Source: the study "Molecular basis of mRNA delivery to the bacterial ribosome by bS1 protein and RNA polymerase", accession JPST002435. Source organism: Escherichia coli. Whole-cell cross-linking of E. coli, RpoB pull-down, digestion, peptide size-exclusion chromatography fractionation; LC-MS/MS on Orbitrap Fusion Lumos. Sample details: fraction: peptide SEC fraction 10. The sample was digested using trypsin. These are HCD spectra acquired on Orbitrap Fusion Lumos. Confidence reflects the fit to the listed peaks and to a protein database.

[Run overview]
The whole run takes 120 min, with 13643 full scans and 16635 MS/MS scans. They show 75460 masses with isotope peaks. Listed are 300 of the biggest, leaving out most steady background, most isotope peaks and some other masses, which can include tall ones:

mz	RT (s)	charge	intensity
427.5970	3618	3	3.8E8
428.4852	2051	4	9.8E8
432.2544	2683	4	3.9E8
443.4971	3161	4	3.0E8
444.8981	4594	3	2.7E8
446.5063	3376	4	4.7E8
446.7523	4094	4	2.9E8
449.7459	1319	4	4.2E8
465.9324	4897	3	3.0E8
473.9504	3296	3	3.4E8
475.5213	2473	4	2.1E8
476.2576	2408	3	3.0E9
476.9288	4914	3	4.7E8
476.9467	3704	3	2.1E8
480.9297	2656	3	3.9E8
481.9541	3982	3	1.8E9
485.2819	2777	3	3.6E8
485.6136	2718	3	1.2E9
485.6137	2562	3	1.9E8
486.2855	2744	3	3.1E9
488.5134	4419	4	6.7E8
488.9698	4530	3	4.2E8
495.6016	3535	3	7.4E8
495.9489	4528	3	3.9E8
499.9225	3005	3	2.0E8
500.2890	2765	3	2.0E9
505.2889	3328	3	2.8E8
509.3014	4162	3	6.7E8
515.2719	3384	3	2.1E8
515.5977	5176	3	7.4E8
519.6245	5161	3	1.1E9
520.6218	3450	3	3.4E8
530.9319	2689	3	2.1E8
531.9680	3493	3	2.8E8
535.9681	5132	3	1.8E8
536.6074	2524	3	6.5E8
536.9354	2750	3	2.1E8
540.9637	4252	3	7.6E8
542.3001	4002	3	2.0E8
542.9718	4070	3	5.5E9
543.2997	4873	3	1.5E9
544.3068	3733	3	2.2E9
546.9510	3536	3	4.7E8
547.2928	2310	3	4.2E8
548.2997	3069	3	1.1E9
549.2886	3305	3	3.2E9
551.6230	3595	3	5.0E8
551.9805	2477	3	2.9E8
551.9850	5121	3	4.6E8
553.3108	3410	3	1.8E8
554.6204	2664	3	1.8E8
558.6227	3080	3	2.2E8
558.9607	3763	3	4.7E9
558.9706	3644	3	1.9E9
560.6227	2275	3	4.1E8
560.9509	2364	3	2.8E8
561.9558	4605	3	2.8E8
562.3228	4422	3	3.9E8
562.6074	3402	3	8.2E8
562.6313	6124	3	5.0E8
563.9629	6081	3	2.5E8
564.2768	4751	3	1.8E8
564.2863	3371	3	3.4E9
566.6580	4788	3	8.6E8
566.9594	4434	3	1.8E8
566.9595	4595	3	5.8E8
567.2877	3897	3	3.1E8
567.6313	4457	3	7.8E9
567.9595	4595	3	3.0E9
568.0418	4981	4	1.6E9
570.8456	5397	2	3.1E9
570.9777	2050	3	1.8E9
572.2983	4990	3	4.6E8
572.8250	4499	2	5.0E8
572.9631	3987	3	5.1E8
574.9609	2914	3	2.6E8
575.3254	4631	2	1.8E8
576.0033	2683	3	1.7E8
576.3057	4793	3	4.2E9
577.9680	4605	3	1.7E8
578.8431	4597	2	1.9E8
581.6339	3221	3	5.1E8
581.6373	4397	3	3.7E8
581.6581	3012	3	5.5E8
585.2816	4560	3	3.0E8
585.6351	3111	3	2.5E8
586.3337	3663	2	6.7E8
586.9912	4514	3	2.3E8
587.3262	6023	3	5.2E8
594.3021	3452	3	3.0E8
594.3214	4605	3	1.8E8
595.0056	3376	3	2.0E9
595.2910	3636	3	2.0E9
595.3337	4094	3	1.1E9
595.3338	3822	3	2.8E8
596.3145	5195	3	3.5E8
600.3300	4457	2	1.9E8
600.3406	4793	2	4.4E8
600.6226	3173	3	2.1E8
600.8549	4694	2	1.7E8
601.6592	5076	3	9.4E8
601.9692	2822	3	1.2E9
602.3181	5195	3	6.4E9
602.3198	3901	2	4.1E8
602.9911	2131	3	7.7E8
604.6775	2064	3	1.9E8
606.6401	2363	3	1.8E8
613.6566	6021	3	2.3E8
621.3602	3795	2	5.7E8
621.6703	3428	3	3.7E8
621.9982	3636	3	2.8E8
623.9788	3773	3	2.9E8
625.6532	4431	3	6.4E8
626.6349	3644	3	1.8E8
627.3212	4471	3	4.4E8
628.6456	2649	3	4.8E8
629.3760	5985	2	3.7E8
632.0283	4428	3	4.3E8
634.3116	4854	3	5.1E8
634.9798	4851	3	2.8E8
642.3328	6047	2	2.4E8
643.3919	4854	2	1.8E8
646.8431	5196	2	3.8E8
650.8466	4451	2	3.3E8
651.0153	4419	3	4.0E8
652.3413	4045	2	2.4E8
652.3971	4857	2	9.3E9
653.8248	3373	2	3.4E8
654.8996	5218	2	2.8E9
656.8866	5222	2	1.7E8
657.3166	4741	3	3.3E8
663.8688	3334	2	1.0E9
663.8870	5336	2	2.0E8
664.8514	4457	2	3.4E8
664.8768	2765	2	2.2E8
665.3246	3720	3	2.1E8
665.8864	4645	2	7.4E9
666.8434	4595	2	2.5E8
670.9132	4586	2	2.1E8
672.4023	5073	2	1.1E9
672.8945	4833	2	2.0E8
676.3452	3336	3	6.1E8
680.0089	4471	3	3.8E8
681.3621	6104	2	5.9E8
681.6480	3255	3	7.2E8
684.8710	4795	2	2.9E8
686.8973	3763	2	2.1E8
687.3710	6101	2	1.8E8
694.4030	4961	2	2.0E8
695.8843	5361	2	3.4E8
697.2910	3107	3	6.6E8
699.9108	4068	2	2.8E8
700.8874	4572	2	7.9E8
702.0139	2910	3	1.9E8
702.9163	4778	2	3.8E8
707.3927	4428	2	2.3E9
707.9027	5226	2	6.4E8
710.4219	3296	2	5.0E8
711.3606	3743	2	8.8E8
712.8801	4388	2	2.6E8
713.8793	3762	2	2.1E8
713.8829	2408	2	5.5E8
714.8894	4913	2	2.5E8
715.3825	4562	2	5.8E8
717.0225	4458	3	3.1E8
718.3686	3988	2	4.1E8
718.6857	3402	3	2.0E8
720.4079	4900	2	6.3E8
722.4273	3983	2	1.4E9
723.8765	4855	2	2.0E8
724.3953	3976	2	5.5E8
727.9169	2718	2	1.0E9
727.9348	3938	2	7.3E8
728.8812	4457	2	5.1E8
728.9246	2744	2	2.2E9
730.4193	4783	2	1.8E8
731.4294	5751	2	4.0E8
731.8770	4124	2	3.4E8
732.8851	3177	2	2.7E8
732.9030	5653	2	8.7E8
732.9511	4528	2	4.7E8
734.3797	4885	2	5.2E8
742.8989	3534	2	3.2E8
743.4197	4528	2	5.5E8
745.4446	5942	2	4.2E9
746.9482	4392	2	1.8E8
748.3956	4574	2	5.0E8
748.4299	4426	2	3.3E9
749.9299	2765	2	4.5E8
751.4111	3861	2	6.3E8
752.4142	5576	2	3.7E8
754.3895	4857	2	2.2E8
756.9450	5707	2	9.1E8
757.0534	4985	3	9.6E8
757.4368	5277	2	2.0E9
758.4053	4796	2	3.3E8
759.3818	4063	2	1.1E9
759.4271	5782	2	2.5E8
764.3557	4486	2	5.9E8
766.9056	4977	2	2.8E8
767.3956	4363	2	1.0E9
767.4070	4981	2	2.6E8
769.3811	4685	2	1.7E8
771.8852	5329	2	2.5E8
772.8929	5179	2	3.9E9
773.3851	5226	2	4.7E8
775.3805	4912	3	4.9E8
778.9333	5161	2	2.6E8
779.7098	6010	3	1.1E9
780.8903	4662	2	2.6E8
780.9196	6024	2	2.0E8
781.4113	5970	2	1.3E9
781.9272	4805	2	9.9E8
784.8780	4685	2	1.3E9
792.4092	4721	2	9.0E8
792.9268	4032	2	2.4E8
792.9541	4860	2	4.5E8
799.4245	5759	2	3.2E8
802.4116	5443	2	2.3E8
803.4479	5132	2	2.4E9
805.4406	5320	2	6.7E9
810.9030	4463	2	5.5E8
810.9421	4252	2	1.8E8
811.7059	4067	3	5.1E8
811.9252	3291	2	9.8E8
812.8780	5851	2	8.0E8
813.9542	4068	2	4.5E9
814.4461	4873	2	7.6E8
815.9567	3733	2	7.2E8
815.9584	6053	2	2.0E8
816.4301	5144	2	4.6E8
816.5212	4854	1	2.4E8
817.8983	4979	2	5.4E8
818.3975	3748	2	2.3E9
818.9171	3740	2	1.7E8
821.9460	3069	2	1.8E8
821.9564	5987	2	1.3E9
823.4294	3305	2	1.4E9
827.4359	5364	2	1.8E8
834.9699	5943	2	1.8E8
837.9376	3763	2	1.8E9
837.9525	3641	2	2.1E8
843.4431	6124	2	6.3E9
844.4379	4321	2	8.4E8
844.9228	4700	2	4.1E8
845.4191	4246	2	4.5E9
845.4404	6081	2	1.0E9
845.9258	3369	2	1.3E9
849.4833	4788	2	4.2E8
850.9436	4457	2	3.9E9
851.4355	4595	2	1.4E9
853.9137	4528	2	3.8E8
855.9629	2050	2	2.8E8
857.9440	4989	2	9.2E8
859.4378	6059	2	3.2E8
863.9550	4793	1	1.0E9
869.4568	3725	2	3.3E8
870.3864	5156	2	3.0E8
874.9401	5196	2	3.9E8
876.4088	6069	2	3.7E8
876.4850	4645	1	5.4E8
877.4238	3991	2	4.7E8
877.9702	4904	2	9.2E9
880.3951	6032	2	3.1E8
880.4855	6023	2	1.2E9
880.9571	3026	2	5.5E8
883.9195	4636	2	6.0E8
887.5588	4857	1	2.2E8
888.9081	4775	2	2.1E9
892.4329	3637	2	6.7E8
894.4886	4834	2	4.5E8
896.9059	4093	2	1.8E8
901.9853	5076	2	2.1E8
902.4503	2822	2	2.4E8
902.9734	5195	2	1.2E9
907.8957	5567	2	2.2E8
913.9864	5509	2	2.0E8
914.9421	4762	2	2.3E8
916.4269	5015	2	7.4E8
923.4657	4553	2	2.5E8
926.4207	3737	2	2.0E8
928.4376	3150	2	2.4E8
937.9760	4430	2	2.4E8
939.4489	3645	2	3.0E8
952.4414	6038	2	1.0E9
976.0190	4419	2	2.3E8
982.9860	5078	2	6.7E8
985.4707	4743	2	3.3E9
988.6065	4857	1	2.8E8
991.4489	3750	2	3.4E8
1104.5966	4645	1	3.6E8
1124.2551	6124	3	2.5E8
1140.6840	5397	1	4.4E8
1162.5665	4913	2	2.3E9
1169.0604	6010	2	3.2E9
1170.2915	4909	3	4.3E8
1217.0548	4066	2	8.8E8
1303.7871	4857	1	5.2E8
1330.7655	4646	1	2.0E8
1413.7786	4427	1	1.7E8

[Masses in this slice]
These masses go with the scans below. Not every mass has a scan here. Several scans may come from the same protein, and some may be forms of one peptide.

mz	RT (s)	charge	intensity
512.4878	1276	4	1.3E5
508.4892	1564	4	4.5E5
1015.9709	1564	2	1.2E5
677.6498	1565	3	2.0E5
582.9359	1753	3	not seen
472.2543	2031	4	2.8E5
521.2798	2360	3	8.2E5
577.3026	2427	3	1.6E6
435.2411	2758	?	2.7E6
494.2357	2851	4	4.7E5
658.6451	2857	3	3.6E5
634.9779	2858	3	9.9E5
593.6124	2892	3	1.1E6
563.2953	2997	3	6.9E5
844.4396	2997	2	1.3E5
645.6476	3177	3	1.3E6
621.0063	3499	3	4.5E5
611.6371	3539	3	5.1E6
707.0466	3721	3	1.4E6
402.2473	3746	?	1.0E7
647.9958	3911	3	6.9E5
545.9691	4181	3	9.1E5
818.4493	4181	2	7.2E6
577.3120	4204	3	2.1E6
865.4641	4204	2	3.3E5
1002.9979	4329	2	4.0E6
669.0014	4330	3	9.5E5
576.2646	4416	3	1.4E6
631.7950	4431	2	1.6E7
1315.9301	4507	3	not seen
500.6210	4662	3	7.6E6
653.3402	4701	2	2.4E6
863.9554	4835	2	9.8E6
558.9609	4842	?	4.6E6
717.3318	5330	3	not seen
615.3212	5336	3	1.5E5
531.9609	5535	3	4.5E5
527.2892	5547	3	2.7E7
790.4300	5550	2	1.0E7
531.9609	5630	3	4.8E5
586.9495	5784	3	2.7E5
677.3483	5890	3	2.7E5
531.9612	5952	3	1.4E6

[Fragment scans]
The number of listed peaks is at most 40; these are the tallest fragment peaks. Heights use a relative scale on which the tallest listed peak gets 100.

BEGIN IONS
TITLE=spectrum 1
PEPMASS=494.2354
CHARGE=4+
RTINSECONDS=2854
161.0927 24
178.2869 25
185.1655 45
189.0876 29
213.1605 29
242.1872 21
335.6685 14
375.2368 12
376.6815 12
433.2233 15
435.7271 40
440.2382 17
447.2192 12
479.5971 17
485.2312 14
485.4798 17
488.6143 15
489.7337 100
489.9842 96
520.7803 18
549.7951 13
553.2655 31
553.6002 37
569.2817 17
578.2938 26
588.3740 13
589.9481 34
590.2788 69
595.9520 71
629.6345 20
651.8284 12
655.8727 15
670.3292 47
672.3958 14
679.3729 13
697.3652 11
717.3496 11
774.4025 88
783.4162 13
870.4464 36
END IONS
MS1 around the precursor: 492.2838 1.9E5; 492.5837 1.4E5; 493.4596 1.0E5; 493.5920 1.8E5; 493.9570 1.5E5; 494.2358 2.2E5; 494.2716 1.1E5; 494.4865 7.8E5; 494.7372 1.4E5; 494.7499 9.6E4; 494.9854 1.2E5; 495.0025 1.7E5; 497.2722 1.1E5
Fragment matches:
161.0927 → a2
189.0876 → b2
335.6685 → y5^2
435.7271 → y7^2
440.2382 → y3
447.2192 → y15^4
489.7337 → prec-H2O^4
489.9842 → prec-NH3^4
520.7803 → y9^2
553.2655 → y14^3
553.6002 → y14^3 M+1
569.2817 → y4
578.2938 → y10^2
595.9520 → y15^3
629.6345 → y16^3
651.8284 → y11^2
670.3292 → y5
717.3496 → y12^2
783.4162 → y6
870.4464 → y7
Likeliest peptide: STQSHMFDGISLTEHQR
Assignment confidence: 0.99
Other contenders: none

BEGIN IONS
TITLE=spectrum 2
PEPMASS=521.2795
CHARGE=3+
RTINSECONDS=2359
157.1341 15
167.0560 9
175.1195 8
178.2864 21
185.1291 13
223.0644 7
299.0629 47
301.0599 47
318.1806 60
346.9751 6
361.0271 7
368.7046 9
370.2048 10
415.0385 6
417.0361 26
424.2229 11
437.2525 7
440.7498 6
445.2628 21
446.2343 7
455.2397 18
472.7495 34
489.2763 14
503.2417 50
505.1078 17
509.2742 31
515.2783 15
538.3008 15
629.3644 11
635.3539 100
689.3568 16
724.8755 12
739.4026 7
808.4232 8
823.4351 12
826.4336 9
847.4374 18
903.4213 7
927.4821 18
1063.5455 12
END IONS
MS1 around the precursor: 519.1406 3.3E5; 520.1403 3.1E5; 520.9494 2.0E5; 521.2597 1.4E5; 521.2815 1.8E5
Fragment matches:
157.1341 → a2
175.1195 → y1
185.1291 → b2
318.1806 → y5^2
368.7046 → y6^2
370.2048 → b7^2
437.2525 → y3
455.2397 → b9-H2O^2
515.2783 → prec-H2O^3
538.3008 → y4
635.3539 → y5
689.3568 → y12^2
724.8755 → y13^2
739.4026 → b7
808.4232 → b8-H2O
823.4351 → y7
826.4336 → b8
927.4821 → b9
1063.5455 → y9
Likeliest peptide: LADKAPE[Methyl]STPTVYR
Assignment confidence: 0.85
Other contenders: none

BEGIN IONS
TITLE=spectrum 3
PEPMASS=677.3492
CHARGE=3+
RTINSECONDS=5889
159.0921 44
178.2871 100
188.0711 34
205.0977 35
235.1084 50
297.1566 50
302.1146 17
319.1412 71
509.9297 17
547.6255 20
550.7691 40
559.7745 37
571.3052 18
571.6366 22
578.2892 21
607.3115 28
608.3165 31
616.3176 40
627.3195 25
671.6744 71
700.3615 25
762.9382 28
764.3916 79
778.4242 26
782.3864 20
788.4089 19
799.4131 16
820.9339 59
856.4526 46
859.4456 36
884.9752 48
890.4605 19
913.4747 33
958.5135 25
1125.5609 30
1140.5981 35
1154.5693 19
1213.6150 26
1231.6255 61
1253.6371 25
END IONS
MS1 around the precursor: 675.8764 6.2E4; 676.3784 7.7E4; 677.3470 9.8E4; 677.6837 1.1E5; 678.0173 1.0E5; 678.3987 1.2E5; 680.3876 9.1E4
Fragment matches:
159.0921 → immonium W
205.0977 → y1
297.1566 → internal PAQ
302.1146 → y2-NH3
319.1412 → y2
550.7691 → b9-H2O^2
559.7745 → b9^2
607.3115 → b10-H2O^2
616.3176 → b10^2
671.6744 → prec-NH3^3
700.3615 → b12^2
764.3916 → b13^2
782.3864 → y7-NH3
799.4131 → y7
820.9339 → b14^2
856.4526 → b15^2
913.4747 → b16^2
1125.5609 → y10-NH3
1213.6150 → b10-H2O
1231.6255 → b10
Likeliest peptide: NHLSHWLETLPAQIANW
Assignment confidence: 0.90
Other contenders: none

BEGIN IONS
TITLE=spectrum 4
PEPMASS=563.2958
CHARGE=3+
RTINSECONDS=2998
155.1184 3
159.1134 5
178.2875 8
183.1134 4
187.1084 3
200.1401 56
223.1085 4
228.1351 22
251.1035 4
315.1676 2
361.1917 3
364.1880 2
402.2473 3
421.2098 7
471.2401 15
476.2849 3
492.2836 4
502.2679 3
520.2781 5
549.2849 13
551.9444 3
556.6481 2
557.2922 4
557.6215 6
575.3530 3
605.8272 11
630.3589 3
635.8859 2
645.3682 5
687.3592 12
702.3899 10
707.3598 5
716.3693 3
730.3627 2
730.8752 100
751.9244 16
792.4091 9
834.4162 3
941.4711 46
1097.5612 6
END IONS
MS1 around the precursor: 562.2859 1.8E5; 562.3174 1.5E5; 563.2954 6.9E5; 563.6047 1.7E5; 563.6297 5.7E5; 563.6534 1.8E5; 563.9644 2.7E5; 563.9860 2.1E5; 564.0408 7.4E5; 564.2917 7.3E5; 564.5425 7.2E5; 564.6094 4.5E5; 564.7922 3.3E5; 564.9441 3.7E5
Fragment matches:
187.1084 → y2-NH3
200.1401 → a2
223.1085 → internal SY-CO
228.1351 → b2
251.1035 → internal SY
315.1676 → b3
364.1880 → internal ISY
421.2098 → internal SYLG
471.2401 → y9^2
549.2849 → y11^2
557.2922 → prec-H2O^3
557.6215 → prec-NH3^3
605.8272 → y12^2
687.3592 → y13^2
707.3598 → y7
730.8752 → y14^2
941.4711 → y9
1097.5612 → y11
Likeliest peptide: NISYLGVPHSDVTTGK
Assignment confidence: 0.90
Other contenders: none

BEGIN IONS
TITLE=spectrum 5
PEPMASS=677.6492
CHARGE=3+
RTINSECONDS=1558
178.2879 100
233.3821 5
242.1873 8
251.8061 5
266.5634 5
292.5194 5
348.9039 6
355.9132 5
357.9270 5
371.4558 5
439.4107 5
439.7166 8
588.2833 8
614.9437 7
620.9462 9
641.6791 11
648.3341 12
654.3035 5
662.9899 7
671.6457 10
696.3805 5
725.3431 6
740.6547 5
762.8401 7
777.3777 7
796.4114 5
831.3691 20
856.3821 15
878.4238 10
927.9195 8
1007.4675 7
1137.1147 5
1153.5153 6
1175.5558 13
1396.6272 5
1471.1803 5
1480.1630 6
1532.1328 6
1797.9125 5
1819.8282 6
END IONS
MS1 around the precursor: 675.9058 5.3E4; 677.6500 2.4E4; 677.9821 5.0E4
Fragment matches:
439.7166 → y7^2
588.2833 → y10^2
620.9462 → y16^3
648.3341 → y5
671.6457 → prec-H2O^3
725.3431 → b7
762.8401 → y13^2
777.3777 → y6
831.3691 → y14^2
856.3821 → b8
878.4238 → y7
1007.4675 → y8
1153.5153 → b11
1175.5558 → y10
Likeliest peptide: VAAQHSMMPAETESEKER
Assignment confidence: 0.90
Other contenders: none

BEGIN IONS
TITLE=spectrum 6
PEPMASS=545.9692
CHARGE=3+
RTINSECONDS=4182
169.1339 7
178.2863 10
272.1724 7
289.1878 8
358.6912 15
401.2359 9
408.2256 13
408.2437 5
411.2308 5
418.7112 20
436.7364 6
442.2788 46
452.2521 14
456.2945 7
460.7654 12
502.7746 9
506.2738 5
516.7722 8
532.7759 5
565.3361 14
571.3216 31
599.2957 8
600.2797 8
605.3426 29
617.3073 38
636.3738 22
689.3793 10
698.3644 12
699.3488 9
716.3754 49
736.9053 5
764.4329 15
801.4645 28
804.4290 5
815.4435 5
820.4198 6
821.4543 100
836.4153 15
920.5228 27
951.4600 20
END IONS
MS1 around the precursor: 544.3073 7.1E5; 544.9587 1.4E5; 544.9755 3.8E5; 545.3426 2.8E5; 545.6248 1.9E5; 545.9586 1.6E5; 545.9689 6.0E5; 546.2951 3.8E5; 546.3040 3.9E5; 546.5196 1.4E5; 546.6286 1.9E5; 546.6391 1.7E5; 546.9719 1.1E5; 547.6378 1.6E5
Fragment matches:
289.1878 → y3
411.2308 → y8^2
452.2521 → y4
460.7654 → y9^2
565.3361 → y5
599.2957 → b6-H2O
600.2797 → b6-NH3
617.3073 → b6
636.3738 → y6
698.3644 → b7-H2O
699.3488 → b7-NH3
716.3754 → b7
764.4329 → y7
804.4290 → y8-NH3
815.4435 → b8
821.4543 → y8
920.5228 → y9
Likeliest peptide: QVFGGQVVGQALYAAK
Assignment confidence: 0.99
Other contenders: none
Probable co-eluting peptide: FPHPPLM[Oxidation]PVYPVAR (3+), giving y4 442.2788, y5 605.3426, b6 689.3793, y7 801.4645, b7 836.4153

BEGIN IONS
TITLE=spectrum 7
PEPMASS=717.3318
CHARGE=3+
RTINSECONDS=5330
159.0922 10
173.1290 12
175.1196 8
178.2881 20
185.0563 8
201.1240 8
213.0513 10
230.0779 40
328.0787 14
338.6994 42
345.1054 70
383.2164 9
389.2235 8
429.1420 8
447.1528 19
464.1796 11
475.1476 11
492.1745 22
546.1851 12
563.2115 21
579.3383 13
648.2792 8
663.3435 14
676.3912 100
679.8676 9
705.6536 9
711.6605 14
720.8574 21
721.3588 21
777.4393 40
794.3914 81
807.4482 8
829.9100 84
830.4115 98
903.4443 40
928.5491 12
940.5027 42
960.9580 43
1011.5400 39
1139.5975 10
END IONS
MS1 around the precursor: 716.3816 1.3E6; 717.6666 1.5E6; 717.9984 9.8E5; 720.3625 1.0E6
Fragment matches:
159.0922 → immonium W
175.1196 → y1
213.0513 → b2-NH3
230.0779 → b2
328.0787 → b3-NH3
338.6994 → y6^2
345.1054 → b3
383.2164 → y3
389.2235 → y7^2
464.1796 → a4
475.1476 → b4-NH3
492.1745 → b4
546.1851 → b5-NH3
563.2115 → b5
579.3383 → y5
663.3435 → y11^2
676.3912 → y6
711.6605 → prec-NH3^3
720.8574 → y12^2
721.3588 → y12^2 M+1
777.4393 → y7
794.3914 → y13^2
829.9100 → y14^2
830.4115 → y14^2 M+1
903.4443 → y15^2
940.5027 → y8
960.9580 → y16^2
1011.5400 → y9
1139.5975 → y10
Likeliest peptide: DNDFAFDWQAYTPPVAHR
Assignment confidence: 0.99
Other contenders: none

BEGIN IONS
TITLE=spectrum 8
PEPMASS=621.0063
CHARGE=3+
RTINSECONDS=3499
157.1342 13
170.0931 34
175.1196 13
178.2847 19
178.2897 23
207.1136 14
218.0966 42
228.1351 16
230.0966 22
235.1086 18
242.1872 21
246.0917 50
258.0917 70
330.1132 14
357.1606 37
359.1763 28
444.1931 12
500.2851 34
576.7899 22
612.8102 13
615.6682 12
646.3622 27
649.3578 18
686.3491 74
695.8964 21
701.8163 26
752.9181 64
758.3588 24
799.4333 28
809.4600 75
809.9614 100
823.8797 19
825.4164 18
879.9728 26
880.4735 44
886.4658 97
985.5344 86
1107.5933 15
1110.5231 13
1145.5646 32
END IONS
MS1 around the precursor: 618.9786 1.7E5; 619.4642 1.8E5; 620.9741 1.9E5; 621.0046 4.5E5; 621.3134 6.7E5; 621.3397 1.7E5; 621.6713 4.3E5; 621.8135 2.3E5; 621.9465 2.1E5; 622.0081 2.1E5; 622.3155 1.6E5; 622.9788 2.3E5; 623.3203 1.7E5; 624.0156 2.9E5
Fragment matches: nothing assigned
Likeliest peptide: unassigned

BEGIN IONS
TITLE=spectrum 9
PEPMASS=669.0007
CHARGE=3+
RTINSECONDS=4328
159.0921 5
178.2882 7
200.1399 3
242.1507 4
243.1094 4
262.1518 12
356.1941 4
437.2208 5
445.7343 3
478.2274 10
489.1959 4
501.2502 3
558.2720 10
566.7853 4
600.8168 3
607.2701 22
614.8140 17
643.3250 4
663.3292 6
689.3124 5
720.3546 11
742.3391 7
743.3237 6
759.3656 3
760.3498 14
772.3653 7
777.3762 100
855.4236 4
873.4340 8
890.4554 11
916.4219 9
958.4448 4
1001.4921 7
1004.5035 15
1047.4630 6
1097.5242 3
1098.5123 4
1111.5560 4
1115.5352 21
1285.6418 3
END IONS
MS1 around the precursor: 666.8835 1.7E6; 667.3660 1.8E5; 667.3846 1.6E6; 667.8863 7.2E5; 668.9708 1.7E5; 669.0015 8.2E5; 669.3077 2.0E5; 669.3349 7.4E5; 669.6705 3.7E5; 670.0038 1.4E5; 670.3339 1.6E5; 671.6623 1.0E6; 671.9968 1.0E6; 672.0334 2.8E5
Fragment matches:
242.1507 → internal LQ
243.1094 → internal QN
262.1518 → y2
356.1941 → internal LQN
437.2208 → y8-NH3^2
445.7343 → y8^2
478.2274 → y4
489.1959 → b5
558.2720 → y10-NH3^2
566.7853 → y10^2
607.2701 → y5
614.8140 → y11-NH3^2
663.3292 → prec-NH3^3
689.3124 → b7
720.3546 → y6
742.3391 → b8-H2O
743.3237 → b8-NH3
759.3656 → y7-H2O
760.3498 → b8
777.3762 → y7
855.4236 → b9-H2O
873.4340 → b9
890.4554 → y8
1001.4921 → b10
1004.5035 → y9
1097.5242 → b11-H2O
1098.5123 → b11-NH3
1115.5352 → b11
1285.6418 → b13
Likeliest peptide: TGNTDSLALQNIGLETDSR
Assignment confidence: 0.99
Other contenders: none

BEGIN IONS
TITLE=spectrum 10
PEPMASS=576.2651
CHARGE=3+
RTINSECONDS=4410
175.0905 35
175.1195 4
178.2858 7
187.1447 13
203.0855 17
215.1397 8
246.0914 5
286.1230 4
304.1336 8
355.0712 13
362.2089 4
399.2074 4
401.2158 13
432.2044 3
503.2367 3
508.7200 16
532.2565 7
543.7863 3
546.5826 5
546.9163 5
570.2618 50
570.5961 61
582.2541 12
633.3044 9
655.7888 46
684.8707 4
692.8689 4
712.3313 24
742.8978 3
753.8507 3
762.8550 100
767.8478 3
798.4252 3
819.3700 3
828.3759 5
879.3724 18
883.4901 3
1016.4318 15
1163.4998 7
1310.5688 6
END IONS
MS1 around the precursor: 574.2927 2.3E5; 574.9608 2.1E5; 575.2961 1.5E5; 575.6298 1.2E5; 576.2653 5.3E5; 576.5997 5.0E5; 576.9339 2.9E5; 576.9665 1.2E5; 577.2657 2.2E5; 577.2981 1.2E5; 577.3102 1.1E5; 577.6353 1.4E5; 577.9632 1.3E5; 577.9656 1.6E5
Fragment matches:
175.0905 → a2
175.1195 → y1
187.1447 → internal TI-CO
203.0855 → b2
215.1397 → internal TI
286.1230 → b3-H2O
304.1336 → b3
362.2089 → internal TIF
399.2074 → b4-H2O
401.2158 → y3
432.2044 → internal FFH
508.7200 → y8^2
532.2565 → y4
570.2618 → prec-H2O^3
570.5961 → prec-H2O^3 M+1
582.2541 → y9^2
633.3044 → y5
655.7888 → y10^2
712.3313 → y11^2
753.8507 → y12-H2O^2
762.8550 → y12^2
819.3700 → y13-H2O^2
828.3759 → y13^2
879.3724 → y7
1016.4318 → y8
1163.4998 → y9
1310.5688 → y10
Likeliest peptide: AMTIFFHDMTMPER
Assignment confidence: 0.99
Other contenders: none

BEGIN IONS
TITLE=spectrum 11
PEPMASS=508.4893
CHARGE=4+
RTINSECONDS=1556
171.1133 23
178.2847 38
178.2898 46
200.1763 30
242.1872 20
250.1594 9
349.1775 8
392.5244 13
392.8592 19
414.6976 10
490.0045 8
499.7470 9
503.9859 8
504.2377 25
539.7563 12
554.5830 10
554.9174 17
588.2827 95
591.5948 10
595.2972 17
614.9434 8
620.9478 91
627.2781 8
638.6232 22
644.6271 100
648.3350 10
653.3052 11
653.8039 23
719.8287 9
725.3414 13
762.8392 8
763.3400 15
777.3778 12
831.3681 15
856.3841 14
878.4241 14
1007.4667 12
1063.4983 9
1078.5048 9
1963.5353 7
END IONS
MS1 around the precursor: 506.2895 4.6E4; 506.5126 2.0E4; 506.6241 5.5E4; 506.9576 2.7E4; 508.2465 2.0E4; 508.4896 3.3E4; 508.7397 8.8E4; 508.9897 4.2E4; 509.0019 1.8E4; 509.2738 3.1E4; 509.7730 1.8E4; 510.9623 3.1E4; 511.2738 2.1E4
The same neutral mass as scan 5, in a different charge state and at about the same time. The peaks in common include that scan's y5, y6, y7, y8, y10^2, y13^2, y14^2 and y16^3.
Fragment matches:
171.1133 → b2
392.5244 → y10^3
503.9859 → prec-H2O^4
504.2377 → y8^2
539.7563 → y9^2
554.5830 → y14^3
554.9174 → y14^3 M+1
588.2827 → y10^2
620.9478 → y16^3
644.6271 → y17^3
648.3350 → y5
653.8039 → y11^2
725.3414 → b7
762.8392 → y13^2
777.3778 → y6
831.3681 → y14^2
856.3841 → b8
878.4241 → y7
1007.4667 → y8
1078.5048 → y9
Likeliest peptide: VAAQHSMMPAETESEKER
Assignment confidence: 0.99
Other contenders: none

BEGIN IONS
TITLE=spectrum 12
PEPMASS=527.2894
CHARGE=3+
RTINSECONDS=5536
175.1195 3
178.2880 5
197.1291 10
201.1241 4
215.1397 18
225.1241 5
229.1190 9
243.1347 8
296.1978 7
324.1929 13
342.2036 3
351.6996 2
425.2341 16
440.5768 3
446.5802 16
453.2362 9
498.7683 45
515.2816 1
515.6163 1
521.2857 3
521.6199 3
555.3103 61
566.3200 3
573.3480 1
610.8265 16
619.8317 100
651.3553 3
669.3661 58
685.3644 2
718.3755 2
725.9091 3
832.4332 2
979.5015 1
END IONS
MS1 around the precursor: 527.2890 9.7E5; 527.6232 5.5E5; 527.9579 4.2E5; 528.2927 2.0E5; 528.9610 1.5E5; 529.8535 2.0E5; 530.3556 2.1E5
Fragment matches:
175.1195 → y1
201.1241 → internal VE-CO
215.1397 → a2
225.1241 → b2-H2O
229.1190 → internal VE
243.1347 → b2
324.1929 → b3-H2O
342.2036 → b3
351.6996 → y5^2
425.2341 → y6^2
446.5802 → y10^3
453.2362 → b4-H2O
498.7683 → y7^2
521.2857 → prec-H2O^3
521.6199 → prec-H2O^3 M+1
555.3103 → y8^2
566.3200 → b5-H2O
573.3480 → y4
610.8265 → y9-H2O^2
619.8317 → y9^2
669.3661 → y10^2
685.3644 → y5-NH3
725.9091 → y11^2
832.4332 → y6-NH3
979.5015 → y7-NH3
Likeliest peptide: ELVELFFEEIRR
Assignment confidence: 0.99
Other contenders: none

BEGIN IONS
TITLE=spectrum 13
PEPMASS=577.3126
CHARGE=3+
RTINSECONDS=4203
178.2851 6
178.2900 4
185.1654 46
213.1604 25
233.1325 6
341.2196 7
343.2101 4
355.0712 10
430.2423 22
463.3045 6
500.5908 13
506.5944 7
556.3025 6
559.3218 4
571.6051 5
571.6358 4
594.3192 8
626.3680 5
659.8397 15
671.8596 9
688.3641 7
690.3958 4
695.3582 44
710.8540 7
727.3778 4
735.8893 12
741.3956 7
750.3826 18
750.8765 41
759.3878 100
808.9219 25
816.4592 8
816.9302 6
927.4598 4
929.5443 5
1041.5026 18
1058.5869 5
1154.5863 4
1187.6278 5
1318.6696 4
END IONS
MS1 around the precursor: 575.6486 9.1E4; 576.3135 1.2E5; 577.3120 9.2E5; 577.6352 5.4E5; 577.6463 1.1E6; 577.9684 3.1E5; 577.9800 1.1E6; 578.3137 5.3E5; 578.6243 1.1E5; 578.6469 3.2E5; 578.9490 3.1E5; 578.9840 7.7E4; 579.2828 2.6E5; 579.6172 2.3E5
Fragment matches:
185.1654 → a2
213.1604 → b2
341.2196 → b3
506.5944 → y13^3
559.3218 → y5
571.6358 → prec-NH3^3
594.3192 → y10^2
659.8397 → y11^2
688.3641 → y6
695.3582 → y12^2
750.3826 → y13-H2O^2
750.8765 → y13-NH3^2
759.3878 → y13^2
808.9219 → y14^2
816.4592 → y7
929.5443 → y8
1058.5869 → y9
1154.5863 → b10-NH3
1187.6278 → y10
1318.6696 → y11
Likeliest peptide: IVQAMEEIKEELAAR
Assignment confidence: 0.99
Other contenders: none
Probable co-eluting peptide: HLIVYDEGNLFSAPR (3+), giving y3 343.2101, y4 430.2423, b4 463.3045, b5 626.3680, y6 690.3958, b6 741.3956, b8 927.4598, b9 1041.5026

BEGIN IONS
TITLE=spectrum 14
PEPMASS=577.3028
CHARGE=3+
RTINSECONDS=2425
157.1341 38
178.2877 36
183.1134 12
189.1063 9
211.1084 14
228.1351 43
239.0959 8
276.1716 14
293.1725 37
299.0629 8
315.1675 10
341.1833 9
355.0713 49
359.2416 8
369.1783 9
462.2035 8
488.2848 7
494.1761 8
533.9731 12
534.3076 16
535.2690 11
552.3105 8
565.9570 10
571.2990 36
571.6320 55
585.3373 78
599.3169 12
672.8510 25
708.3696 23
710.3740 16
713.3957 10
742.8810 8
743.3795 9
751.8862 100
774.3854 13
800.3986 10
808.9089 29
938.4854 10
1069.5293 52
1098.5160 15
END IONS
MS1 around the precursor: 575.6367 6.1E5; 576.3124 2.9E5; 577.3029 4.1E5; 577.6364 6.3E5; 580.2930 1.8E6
Fragment matches:
211.1084 → b2-NH3
228.1351 → b2
276.1716 → internal FK
293.1725 → y5^2
315.1675 → b3
359.2416 → y3
369.1783 → b4-NH3
488.2848 → y4
535.2690 → y10^2
571.2990 → prec-H2O^3
571.6320 → prec-NH3^3
585.3373 → y5
599.3169 → y11^2
672.8510 → y12^2
708.3696 → y13^2
713.3957 → y6
742.8810 → y14-H2O^2
743.3795 → y14-NH3^2
751.8862 → y14^2
800.3986 → y15-NH3^2
808.9089 → y15^2
1069.5293 → y10
Likeliest peptide: LNSAFKPSGDQPEAIR
Assignment confidence: 0.99
Other contenders: none

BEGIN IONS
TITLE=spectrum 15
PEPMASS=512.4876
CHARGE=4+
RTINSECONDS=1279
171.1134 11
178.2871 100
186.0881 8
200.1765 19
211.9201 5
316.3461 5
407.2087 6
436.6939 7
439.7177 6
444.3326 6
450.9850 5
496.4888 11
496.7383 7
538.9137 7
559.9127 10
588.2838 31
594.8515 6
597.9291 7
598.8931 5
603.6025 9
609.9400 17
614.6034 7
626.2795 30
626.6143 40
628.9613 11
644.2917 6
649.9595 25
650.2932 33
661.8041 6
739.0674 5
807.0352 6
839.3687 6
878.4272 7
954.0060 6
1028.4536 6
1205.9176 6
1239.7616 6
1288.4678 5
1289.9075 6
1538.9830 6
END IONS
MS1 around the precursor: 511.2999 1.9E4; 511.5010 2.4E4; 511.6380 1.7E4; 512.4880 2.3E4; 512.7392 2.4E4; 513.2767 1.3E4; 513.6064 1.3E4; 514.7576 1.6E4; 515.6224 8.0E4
Relative to scan 11, the neutral mass is about 15.99 Da heavier. Shared peaks include scan 11's b2, y7 and y10^2. Moved by the same mass, divided by the ion's charge: that scan's y11^2 to 661.8041, y14^2 to 839.3687, y14^3 to 559.9127, y16^3 to 626.2795, y17^3 to 649.9595.
Fragment matches:
171.1134 → b2
436.6939 → b8^2
439.7177 → y7^2
496.4888 → prec-CH4SO^4
496.7383 → prec-CH4SO^4 M+1
559.9127 → y14^3
588.2838 → y10^2
626.2795 → y16^3
626.6143 → y16^3 M+1
649.9595 → y17^3
650.2932 → y17^3 M+1
661.8041 → y11^2
839.3687 → y14^2
878.4272 → y7
Likeliest peptide: VAAQHSMM[Oxidation]PAETESEKER
Assignment confidence: 0.85
Other contenders: none

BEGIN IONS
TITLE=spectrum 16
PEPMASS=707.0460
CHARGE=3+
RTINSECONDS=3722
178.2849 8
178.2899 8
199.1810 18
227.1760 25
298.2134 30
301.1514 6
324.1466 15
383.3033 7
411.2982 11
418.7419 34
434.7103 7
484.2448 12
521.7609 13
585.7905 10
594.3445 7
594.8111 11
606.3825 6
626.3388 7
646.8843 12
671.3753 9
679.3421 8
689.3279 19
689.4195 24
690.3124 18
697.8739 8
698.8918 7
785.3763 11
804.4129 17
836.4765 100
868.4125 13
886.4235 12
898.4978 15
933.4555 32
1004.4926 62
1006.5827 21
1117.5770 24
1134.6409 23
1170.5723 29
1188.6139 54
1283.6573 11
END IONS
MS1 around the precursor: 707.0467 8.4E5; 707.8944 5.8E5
Fragment matches:
324.1466 → b2
418.7419 → y7^2
434.7103 → b7-H2O^2
484.2448 → b8-H2O^2
521.7609 → b9^2
585.7905 → b11^2
626.3388 → y5
785.3763 → b6
836.4765 → y7
868.4125 → b7-H2O
886.4235 → b7
898.4978 → y17^2
1006.5827 → y9
1134.6409 → y11
1170.5723 → b11
1283.6573 → b12
Likeliest peptide: HWLYNATVGAGLPINHTVR
Assignment confidence: 0.99
Other contenders: none

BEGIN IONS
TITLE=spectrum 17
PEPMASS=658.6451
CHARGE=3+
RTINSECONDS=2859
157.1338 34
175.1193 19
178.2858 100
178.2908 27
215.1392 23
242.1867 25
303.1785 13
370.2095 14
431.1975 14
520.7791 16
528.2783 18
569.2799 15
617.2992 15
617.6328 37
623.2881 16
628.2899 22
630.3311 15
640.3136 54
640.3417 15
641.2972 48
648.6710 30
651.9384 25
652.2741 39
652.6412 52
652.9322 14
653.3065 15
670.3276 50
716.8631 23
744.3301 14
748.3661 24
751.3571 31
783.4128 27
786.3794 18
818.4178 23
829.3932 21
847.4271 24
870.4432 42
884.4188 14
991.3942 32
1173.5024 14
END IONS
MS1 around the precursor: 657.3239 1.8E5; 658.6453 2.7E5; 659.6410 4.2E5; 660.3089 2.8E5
Same neutral mass as scan 1, at another charge and at about the same time. Shared peaks include that scan's y4, y5, y6, y7 and y9^2.
Fragment matches:
175.1193 → y1
303.1785 → y2
520.7791 → y9^2
569.2799 → y4
652.6412 → prec-H2O^3
653.3065 → y5-NH3
670.3276 → y5
783.4128 → y6
829.3932 → y14^2
870.4432 → y7
884.4188 → y15-H2O^2
991.3942 → b9
1173.5024 → b11-H2O
Likeliest peptide: STQSHMFDGISLTEHQR
Assignment confidence: 0.99
Other contenders: none

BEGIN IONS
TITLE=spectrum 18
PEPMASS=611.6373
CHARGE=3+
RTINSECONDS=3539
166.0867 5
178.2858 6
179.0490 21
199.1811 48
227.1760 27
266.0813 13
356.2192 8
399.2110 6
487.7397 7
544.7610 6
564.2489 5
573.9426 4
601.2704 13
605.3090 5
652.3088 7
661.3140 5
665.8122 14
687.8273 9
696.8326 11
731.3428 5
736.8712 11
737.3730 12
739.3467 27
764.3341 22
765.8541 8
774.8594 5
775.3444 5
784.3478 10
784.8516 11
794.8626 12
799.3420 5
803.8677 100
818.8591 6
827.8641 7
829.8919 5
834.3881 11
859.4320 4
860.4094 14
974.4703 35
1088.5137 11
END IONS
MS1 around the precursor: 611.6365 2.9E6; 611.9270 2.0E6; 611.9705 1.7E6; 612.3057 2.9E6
Fragment matches:
199.1811 → a2
227.1760 → b2
356.2192 → b3
399.2110 → y3
487.7397 → y8^2
544.7610 → y9^2
573.9426 → y14^3
601.2704 → y5
665.8122 → y11^2
739.3467 → y12^2
764.3341 → y6
794.8626 → y13-H2O^2
803.8677 → y13^2
829.8919 → b14^2
859.4320 → b7
860.4094 → y14^2
974.4703 → y8
1088.5137 → y9
Likeliest peptide: IIEFNQNPLYSDHSR
Assignment confidence: 0.99
Other contenders: none

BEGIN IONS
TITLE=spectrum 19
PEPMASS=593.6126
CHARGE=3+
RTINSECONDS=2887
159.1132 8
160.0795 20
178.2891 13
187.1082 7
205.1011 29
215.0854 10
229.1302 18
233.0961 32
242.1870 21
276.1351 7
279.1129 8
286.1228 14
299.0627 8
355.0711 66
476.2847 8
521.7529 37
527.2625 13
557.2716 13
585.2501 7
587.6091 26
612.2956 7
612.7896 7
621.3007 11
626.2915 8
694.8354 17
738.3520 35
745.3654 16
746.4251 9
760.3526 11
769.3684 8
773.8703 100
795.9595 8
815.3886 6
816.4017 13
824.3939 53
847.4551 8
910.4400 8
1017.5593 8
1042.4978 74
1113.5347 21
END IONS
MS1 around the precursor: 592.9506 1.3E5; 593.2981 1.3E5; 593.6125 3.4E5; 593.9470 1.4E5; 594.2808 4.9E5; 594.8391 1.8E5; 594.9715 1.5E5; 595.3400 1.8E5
Fragment matches:
205.1011 → a2
215.0854 → b2-H2O
233.0961 → b2
276.1351 → a3
286.1228 → b3-H2O
521.7529 → y9^2
557.2716 → y10^2
587.6091 → prec-H2O^3
612.2956 → y11-H2O^2
612.7896 → y11-NH3^2
621.3007 → y11^2
694.8354 → y12^2
738.3520 → y13^2
745.3654 → y6
773.8703 → y14^2
815.3886 → y15-H2O^2
816.4017 → y7
824.3939 → y15^2
1042.4978 → y9
1113.5347 → y10
Likeliest peptide: MTASFQAPEAGFEHQK
Assignment confidence: 0.99
Other contenders: none

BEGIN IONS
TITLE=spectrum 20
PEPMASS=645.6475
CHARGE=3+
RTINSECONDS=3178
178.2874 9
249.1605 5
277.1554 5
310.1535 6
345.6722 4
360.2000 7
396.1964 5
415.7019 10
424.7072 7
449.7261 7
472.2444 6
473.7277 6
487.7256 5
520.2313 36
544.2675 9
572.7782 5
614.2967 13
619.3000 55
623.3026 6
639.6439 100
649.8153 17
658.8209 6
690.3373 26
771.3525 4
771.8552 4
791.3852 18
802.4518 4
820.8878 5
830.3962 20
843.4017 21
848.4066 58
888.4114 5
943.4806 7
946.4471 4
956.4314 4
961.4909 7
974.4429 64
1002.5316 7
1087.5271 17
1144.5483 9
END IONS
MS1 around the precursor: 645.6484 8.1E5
Fragment matches:
249.1605 → a2
277.1554 → b2
310.1535 → y5^2
345.6722 → y6^2
360.2000 → y3
396.1964 → y7^2
415.7019 → y8-H2O^2
424.7072 → y8^2
472.2444 → y9-H2O^2
487.7256 → b9^2
520.2313 → y4
544.2675 → b10^2
572.7782 → b11^2
614.2967 → b12-H2O^2
619.3000 → y5
623.3026 → b12^2
639.6439 → prec-H2O^3
649.8153 → b13-H2O^2
658.8209 → b13^2
690.3373 → y6
771.3525 → y15-H2O^2
771.8552 → y15-H2O^2 M+1
791.3852 → y7
820.8878 → y16-H2O^2
830.3962 → y8-H2O
843.4017 → b8
848.4066 → y8
943.4806 → y9-H2O
946.4471 → a9
956.4314 → b9-H2O
961.4909 → y9
974.4429 → b9
1087.5271 → b10
1144.5483 → b11
Likeliest peptide: YLVGHSDAMIGTAVC[Carbamidomethyl]NAR
Assignment confidence: 0.99
Other contenders: none

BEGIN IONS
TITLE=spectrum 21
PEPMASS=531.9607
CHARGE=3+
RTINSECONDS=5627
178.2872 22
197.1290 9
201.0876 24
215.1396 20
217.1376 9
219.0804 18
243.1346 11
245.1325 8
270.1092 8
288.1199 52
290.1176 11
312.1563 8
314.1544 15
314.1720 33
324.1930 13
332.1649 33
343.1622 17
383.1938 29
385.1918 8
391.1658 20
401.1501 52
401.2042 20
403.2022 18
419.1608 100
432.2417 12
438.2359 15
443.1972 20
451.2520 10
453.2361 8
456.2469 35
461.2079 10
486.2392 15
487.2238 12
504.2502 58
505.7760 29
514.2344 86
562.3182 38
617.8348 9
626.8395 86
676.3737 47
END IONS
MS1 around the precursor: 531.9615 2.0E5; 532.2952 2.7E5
Fragment matches:
215.1396 → a2
243.1346 → b2
324.1930 → b3-H2O
432.2417 → y6^2
451.2520 → y10^3
453.2361 → b4-H2O
505.7760 → y7^2
562.3182 → y8^2
617.8348 → y9-H2O^2
626.8395 → y9^2
676.3737 → y10^2
Likeliest peptide: ELVELFFEE[Methyl]IRR
Assignment confidence: 0.15
Other contenders: ELVELFFE[Methyl]EIRR, probability 0.15; ELVELFFEEIR[Methyl]R, probability 0.10

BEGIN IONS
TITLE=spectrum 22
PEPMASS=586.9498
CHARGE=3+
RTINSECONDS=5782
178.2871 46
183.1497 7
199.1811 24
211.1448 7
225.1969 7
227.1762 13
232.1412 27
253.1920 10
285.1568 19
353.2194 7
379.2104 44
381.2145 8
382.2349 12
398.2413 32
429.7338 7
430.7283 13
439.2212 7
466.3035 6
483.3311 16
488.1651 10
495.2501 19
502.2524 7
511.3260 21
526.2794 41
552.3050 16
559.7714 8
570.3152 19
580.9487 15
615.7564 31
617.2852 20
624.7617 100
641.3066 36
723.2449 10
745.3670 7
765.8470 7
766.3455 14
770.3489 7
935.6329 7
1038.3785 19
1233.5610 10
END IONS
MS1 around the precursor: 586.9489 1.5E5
Fragment matches:
183.1497 → internal IP-CO
199.1811 → a2
211.1448 → internal IP
227.1762 → b2
232.1412 → y2
285.1568 → internal LNG
379.2104 → y3
381.2145 → b4-NH3
398.2413 → b4
483.3311 → a5
511.3260 → b5
526.2794 → y4
580.9487 → prec-H2O^3
615.7564 → y10-H2O^2
624.7617 → y10^2
641.3066 → y5
723.2449 → internal PID[Cation:Al]EED
770.3489 → y6
1038.3785 → y8
1233.5610 → b11
Likeliest peptide: LLNGIPIDEEDFFGR with an aluminium ion in place of three protons (+23.958 Da) (unlocalised)
Assignment confidence: 0.90
Other contenders: none

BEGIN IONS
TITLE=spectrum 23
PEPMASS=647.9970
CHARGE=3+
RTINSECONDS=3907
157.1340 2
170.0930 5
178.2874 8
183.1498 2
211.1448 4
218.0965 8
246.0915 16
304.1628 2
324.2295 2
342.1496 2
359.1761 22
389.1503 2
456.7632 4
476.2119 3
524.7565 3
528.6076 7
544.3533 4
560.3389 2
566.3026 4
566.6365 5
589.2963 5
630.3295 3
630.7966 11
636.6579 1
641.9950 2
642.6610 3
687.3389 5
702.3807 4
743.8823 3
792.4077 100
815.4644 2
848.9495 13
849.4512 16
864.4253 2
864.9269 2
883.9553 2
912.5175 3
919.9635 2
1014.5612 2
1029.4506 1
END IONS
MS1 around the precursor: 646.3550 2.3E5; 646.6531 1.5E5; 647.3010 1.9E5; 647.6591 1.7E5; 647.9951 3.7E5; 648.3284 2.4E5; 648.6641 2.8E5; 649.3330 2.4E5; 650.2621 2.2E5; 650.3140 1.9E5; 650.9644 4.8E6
Fragment matches:
183.1498 → internal LP-CO
211.1448 → internal LP
218.0965 → a2
246.0915 → b2
304.1628 → y2
324.2295 → internal LPL
342.1496 → b3-NH3
359.1761 → b3
524.7565 → y9^2
528.6076 → y14^3
566.3026 → y15^3
566.6365 → y15^3 M+1
630.7966 → y11^2
641.9950 → prec-H2O^3
687.3389 → y12^2
743.8823 → y13^2
792.4077 → y14^2
848.9495 → y15^2
849.4512 → y15^2 M+1
Likeliest peptide: NMLPLLPDSEGSVREER
Assignment confidence: 0.99
Other contenders: none

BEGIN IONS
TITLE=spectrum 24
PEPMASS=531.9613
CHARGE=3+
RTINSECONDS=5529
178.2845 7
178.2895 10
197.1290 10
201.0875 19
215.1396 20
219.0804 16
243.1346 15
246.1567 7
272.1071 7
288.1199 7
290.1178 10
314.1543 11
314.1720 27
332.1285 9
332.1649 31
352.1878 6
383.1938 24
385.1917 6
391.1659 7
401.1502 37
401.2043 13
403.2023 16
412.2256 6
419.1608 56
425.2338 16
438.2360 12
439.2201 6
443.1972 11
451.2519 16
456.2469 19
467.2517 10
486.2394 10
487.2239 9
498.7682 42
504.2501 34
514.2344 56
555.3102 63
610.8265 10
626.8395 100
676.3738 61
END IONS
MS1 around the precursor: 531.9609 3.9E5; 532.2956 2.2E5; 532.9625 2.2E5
Fragment matches:
215.1396 → a2
243.1346 → b2
425.2338 → y6^2
451.2519 → y10^3
467.2517 → b4-H2O
498.7682 → y7^2
555.3102 → y8^2
626.8395 → y9^2
676.3738 → y10^2
Likeliest peptide: ELVE[Methyl]LFFEEIRR
Assignment confidence: 0.40
Other contenders: none

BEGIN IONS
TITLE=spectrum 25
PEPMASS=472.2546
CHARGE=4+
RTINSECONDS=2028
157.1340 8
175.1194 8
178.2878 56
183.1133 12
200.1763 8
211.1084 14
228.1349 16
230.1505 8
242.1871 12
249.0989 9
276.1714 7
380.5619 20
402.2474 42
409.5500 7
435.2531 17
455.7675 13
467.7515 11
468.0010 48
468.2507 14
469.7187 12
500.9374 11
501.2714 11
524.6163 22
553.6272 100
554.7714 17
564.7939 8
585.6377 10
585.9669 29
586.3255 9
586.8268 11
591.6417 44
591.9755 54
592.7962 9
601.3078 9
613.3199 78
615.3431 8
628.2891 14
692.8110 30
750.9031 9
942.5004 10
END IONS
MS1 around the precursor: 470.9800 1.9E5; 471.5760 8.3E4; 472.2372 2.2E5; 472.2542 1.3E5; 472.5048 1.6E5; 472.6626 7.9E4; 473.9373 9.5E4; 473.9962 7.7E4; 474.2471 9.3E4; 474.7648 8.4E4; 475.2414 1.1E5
Against scan 14, this peptide measures about 156.10 Da heavier. The peaks in common include that scan's b2. Moved by the same mass, divided by the ion's charge: that scan's y10^2 to 613.3199 (y11^2 here), y12^2 to 750.9031 (y13^2 here).
Fragment matches:
175.1194 → y1
211.1084 → b2-NH3
228.1349 → b2
276.1714 → internal FK
435.2531 → y7^2
467.7515 → prec-H2O^4
468.0010 → prec-NH3^4
468.2507 → prec-NH3^4 M+1
500.9374 → y13^3
501.2714 → y13^3 M+1
524.6163 → y14^3
553.6272 → y15^3
564.7939 → y10^2
591.6417 → y16^3
591.9755 → y16^3 M+1
613.3199 → y11^2
750.9031 → y13^2
Likeliest peptide: LNSAFKPSGDQPEAIRR
Assignment confidence: 0.99
Other contenders: none

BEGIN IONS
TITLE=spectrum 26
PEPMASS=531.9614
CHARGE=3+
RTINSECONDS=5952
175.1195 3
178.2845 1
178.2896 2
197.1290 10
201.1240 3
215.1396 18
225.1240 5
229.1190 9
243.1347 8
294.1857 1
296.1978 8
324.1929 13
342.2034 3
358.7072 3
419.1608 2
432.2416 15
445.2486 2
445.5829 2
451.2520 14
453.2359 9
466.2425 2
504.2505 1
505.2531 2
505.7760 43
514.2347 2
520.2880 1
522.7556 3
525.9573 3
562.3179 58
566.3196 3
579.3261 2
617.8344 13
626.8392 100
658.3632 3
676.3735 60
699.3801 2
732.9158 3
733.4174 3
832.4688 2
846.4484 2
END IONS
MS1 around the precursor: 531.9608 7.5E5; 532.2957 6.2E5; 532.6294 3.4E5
Against scan 12, this peptide measures about 14.02 Da heavier. Shared peaks include that scan's b2, b3 and y1. Moved by the same mass, divided by the ion's charge: scan 12's y5^2 to 358.7072, y6^2 to 432.2416, y7^2 to 505.7760, y8^2 to 562.3179, y9^2 to 626.8392.
Fragment matches:
175.1195 → y1
201.1240 → internal VE-CO
215.1396 → a2
225.1240 → b2-H2O
229.1190 → internal VE
243.1347 → b2
294.1857 → y4^2
324.1929 → b3-H2O
342.2034 → b3
358.7072 → y5^2
432.2416 → y6^2
451.2520 → y10^3
453.2359 → b4-H2O
505.7760 → y7^2
525.9573 → prec-H2O^3
562.3179 → y8^2
566.3196 → b5-H2O
617.8344 → y9-H2O^2
626.8392 → y9^2
676.3735 → y10^2
699.3801 → y5-NH3
732.9158 → y11^2
733.4174 → y11^2 M+1
846.4484 → y6-NH3
Likeliest peptide: ELVELFFEE[Methyl]IRR
Assignment confidence: 0.55
Other contenders: ELVELFFEEIR[Methyl]R, probability 0.30; ELVELFFE[Methyl]EIRR, probability 0.05

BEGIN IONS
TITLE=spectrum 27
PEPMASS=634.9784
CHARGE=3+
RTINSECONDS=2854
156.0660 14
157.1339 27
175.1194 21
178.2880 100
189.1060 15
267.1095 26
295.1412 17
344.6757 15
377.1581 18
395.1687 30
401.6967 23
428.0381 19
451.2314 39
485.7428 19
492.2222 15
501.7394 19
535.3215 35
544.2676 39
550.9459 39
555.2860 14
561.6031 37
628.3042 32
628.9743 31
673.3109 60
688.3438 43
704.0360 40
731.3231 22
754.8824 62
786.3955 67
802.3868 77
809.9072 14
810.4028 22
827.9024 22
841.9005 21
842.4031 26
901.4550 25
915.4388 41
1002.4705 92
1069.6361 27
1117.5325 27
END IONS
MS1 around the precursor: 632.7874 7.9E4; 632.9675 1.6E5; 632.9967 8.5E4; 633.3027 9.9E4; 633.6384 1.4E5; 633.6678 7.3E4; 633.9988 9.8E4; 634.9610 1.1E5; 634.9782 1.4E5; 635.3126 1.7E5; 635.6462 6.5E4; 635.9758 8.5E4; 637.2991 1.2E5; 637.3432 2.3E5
Fragment matches:
175.1194 → y1
267.1095 → b2
295.1412 → b5^2
344.6757 → b6^2
377.1581 → b3-H2O
395.1687 → b3
401.6967 → b7^2
451.2314 → b8^2
485.7428 → b9-H2O^2
492.2222 → b4
501.7394 → y8^2
544.2676 → y4
628.9743 → prec-H2O^3
673.3109 → y5
688.3438 → b6
754.8824 → y13^2
786.3955 → y6
802.3868 → b7
809.9072 → y14-H2O^2
810.4028 → y14-NH3^2
901.4550 → b8
915.4388 → y7
1002.4705 → y8
1117.5325 → b10
Likeliest peptide: HEQPPVNVSELETMHR
Assignment confidence: 0.99
Other contenders: none

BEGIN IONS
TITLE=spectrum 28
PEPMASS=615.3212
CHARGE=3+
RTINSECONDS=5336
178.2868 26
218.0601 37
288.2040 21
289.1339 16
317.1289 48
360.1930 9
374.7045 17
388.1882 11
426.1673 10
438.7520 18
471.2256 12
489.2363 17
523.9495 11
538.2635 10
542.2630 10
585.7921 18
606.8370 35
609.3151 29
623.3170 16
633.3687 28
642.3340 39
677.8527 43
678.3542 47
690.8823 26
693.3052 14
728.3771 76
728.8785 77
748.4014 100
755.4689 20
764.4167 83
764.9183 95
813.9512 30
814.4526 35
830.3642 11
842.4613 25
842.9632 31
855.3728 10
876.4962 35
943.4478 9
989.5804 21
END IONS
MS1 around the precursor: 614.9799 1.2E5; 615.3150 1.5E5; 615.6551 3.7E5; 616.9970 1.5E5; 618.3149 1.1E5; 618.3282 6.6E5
Fragment matches:
218.0601 → b2
289.1339 → a3
317.1289 → b3
374.7045 → y6^2
426.1673 → internal FDY
438.7520 → y7^2
538.2635 → y4
609.3151 → prec-H2O^3
633.3687 → y10^2
690.8823 → y11^2
748.4014 → y6
764.4167 → y12^2
764.9183 → y12^2 M+1
813.9512 → y13^2
814.4526 → y13^2 M+1
842.4613 → y14^2
842.9632 → y14^2 M+1
855.3728 → b7
876.4962 → y7
989.5804 → y8
Likeliest peptide: C[Carbamidomethyl]GVFDYLIKPIAYER
Assignment confidence: 0.99
Other contenders: none

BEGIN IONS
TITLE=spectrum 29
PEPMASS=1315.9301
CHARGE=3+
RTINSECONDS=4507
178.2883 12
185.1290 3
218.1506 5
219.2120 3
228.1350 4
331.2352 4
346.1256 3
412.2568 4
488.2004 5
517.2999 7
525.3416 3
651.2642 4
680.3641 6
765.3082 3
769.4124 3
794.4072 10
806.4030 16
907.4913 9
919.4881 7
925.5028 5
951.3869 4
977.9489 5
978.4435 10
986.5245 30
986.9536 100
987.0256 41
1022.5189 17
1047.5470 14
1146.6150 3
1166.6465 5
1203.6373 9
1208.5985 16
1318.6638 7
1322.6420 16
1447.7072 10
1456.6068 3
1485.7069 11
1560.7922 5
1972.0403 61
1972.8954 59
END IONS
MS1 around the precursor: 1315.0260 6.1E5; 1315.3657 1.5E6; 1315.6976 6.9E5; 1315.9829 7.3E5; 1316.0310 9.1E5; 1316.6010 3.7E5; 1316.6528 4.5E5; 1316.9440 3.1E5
Fragment matches: nothing assigned
Likeliest peptide: none found

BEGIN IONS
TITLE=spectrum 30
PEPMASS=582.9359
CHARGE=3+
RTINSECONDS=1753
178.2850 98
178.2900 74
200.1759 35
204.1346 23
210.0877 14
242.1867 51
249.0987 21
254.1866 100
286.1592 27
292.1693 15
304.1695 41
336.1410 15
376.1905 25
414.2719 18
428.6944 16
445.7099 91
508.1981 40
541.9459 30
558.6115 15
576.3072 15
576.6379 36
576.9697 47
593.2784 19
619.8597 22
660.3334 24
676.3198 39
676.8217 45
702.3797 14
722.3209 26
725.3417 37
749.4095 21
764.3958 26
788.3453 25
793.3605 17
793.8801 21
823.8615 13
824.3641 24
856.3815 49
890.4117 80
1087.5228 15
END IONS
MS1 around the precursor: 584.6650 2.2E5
Fragment matches:
428.6944 → b8^2
445.7099 → y8^2
593.2784 → y5
722.3209 → y6
725.3417 → b7
788.3453 → y14^2
793.3605 → y7
823.8615 → y15^2
824.3641 → y15^2 M+1
856.3815 → b8
890.4117 → y8
Likeliest peptide: VAAQHSMMPAETESEK isolated at M+1
Assignment confidence: 0.90
Other contenders: none

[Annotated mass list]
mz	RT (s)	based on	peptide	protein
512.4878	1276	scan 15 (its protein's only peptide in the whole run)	VAAQHSMM[Oxidation]PAETESEKER	adiY (rests on one peptide)
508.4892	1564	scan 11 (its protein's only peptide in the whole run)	VAAQHSMMPAETESEKER	adiY (rests on one peptide)
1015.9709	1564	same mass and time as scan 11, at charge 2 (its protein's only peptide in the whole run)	VAAQHSMMPAETESEKER	adiY (rests on one peptide)
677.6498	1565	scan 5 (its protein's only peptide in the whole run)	VAAQHSMMPAETESEKER	adiY (rests on one peptide)
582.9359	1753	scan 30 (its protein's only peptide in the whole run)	VAAQHSMMPAETESEK isolated at M+1	adiY (rests on one peptide)
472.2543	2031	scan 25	LNSAFKPSGDQPEAIRR	uvrB
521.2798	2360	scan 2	LADKAPE[Methyl]STPTVYR	deoA
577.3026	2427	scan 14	LNSAFKPSGDQPEAIR	uvrB
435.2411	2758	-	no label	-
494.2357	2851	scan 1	STQSHMFDGISLTEHQR	cpxP
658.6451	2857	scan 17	STQSHMFDGISLTEHQR	cpxP
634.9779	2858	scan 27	HEQPPVNVSELETMHR	cpxP
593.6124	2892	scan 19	MTASFQAPEAGFEHQK	tesB
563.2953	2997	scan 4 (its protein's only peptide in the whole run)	NISYLGVPHSDVTTGK	treR (rests on one peptide)
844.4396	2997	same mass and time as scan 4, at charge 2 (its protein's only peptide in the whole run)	NISYLGVPHSDVTTGK	treR (rests on one peptide)
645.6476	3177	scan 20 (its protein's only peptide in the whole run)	YLVGHSDAMIGTAVC[Carbamidomethyl]NAR	metC (rests on one peptide)
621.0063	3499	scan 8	no label	-
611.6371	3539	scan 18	IIEFNQNPLYSDHSR	sthA
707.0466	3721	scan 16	HWLYNATVGAGLPINHTVR	metL
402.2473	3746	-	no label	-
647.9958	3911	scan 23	NMLPLLPDSEGSVREER	usg
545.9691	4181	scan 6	QVFGGQVVGQALYAAK	tesB
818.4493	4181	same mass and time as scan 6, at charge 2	QVFGGQVVGQALYAAK	tesB
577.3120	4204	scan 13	IVQAMEEIKEELAAR	uvrB
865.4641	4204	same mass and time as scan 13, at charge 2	IVQAMEEIKEELAAR	uvrB
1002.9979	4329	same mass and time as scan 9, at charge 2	TGNTDSLALQNIGLETDSR	sthA
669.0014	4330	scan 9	TGNTDSLALQNIGLETDSR	sthA
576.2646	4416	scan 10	AMTIFFHDMTMPER	deoA
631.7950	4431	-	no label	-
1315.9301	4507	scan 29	no label	-
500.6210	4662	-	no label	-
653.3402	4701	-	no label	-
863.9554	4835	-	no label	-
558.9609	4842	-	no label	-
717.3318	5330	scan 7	DNDFAFDWQAYTPPVAHR	metH
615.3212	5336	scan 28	C[Carbamidomethyl]GVFDYLIKPIAYER	dpiA
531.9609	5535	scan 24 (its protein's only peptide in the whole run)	ELVE[Methyl]LFFEEIRR (only a guess)	ihfA, if the peptide is right (rests on one peptide)
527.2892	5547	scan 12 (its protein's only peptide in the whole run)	ELVELFFEEIRR	ihfA (rests on one peptide)
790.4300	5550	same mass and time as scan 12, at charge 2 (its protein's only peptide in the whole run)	ELVELFFEEIRR	ihfA (rests on one peptide)
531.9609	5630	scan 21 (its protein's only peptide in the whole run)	ELVELFFEE[Methyl]IRR (only a guess)	ihfA, if the peptide is right (rests on one peptide)
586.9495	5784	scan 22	LLNGIPIDEEDFFGR + an aluminium ion in place of three protons (+23.958 Da) (site open)	usg
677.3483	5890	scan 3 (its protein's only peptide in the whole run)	NHLSHWLETLPAQIANW	cmoB (rests on one peptide)
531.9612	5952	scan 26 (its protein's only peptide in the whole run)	ELVELFFEE[Methyl]IRR (site uncertain)	ihfA (rests on one peptide)

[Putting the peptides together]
- Scans 1, 17 and 27: 2 peptides of Periplasmic protein CpxP (cpxP, P0AE85). These scans cover residues 40-56 and 68-83 of its 166 residues.
- Scans 2 and 10: 2 peptides of Thymidine phosphorylase (deoA, Q8XB35). These scans cover residues 43-56 and 423-436 of its 440 residues.
- Scans 5, 11, 15 and 30: 2 peptides of HTH-type transcriptional regulator AdiY (adiY, P33234). These scans cover residues 100-117 of its 253 residues.
- Scans 6 and 19: 2 peptides of Acyl-CoA thioesterase 2 (tesB, P0AGG3). These scans cover residues 33-48 and 104-119 of its 286 residues.
- Scans 9 and 18: 2 peptides of Soluble pyridine nucleotide transhydrogenase (sthA, Q8X727). These scans cover residues 63-77 and 272-290 of its 466 residues.
- Scans 13, 14 and 25: 3 peptides of UvrABC system protein B (uvrB, P0A8F9). These scans cover residues 7-23 and 256-270 of its 673 residues.
- Scans 22 and 23: 2 peptides of USG-1 protein (usg, P08390). These scans cover residues 179-193 and 198-214 of its 337 residues.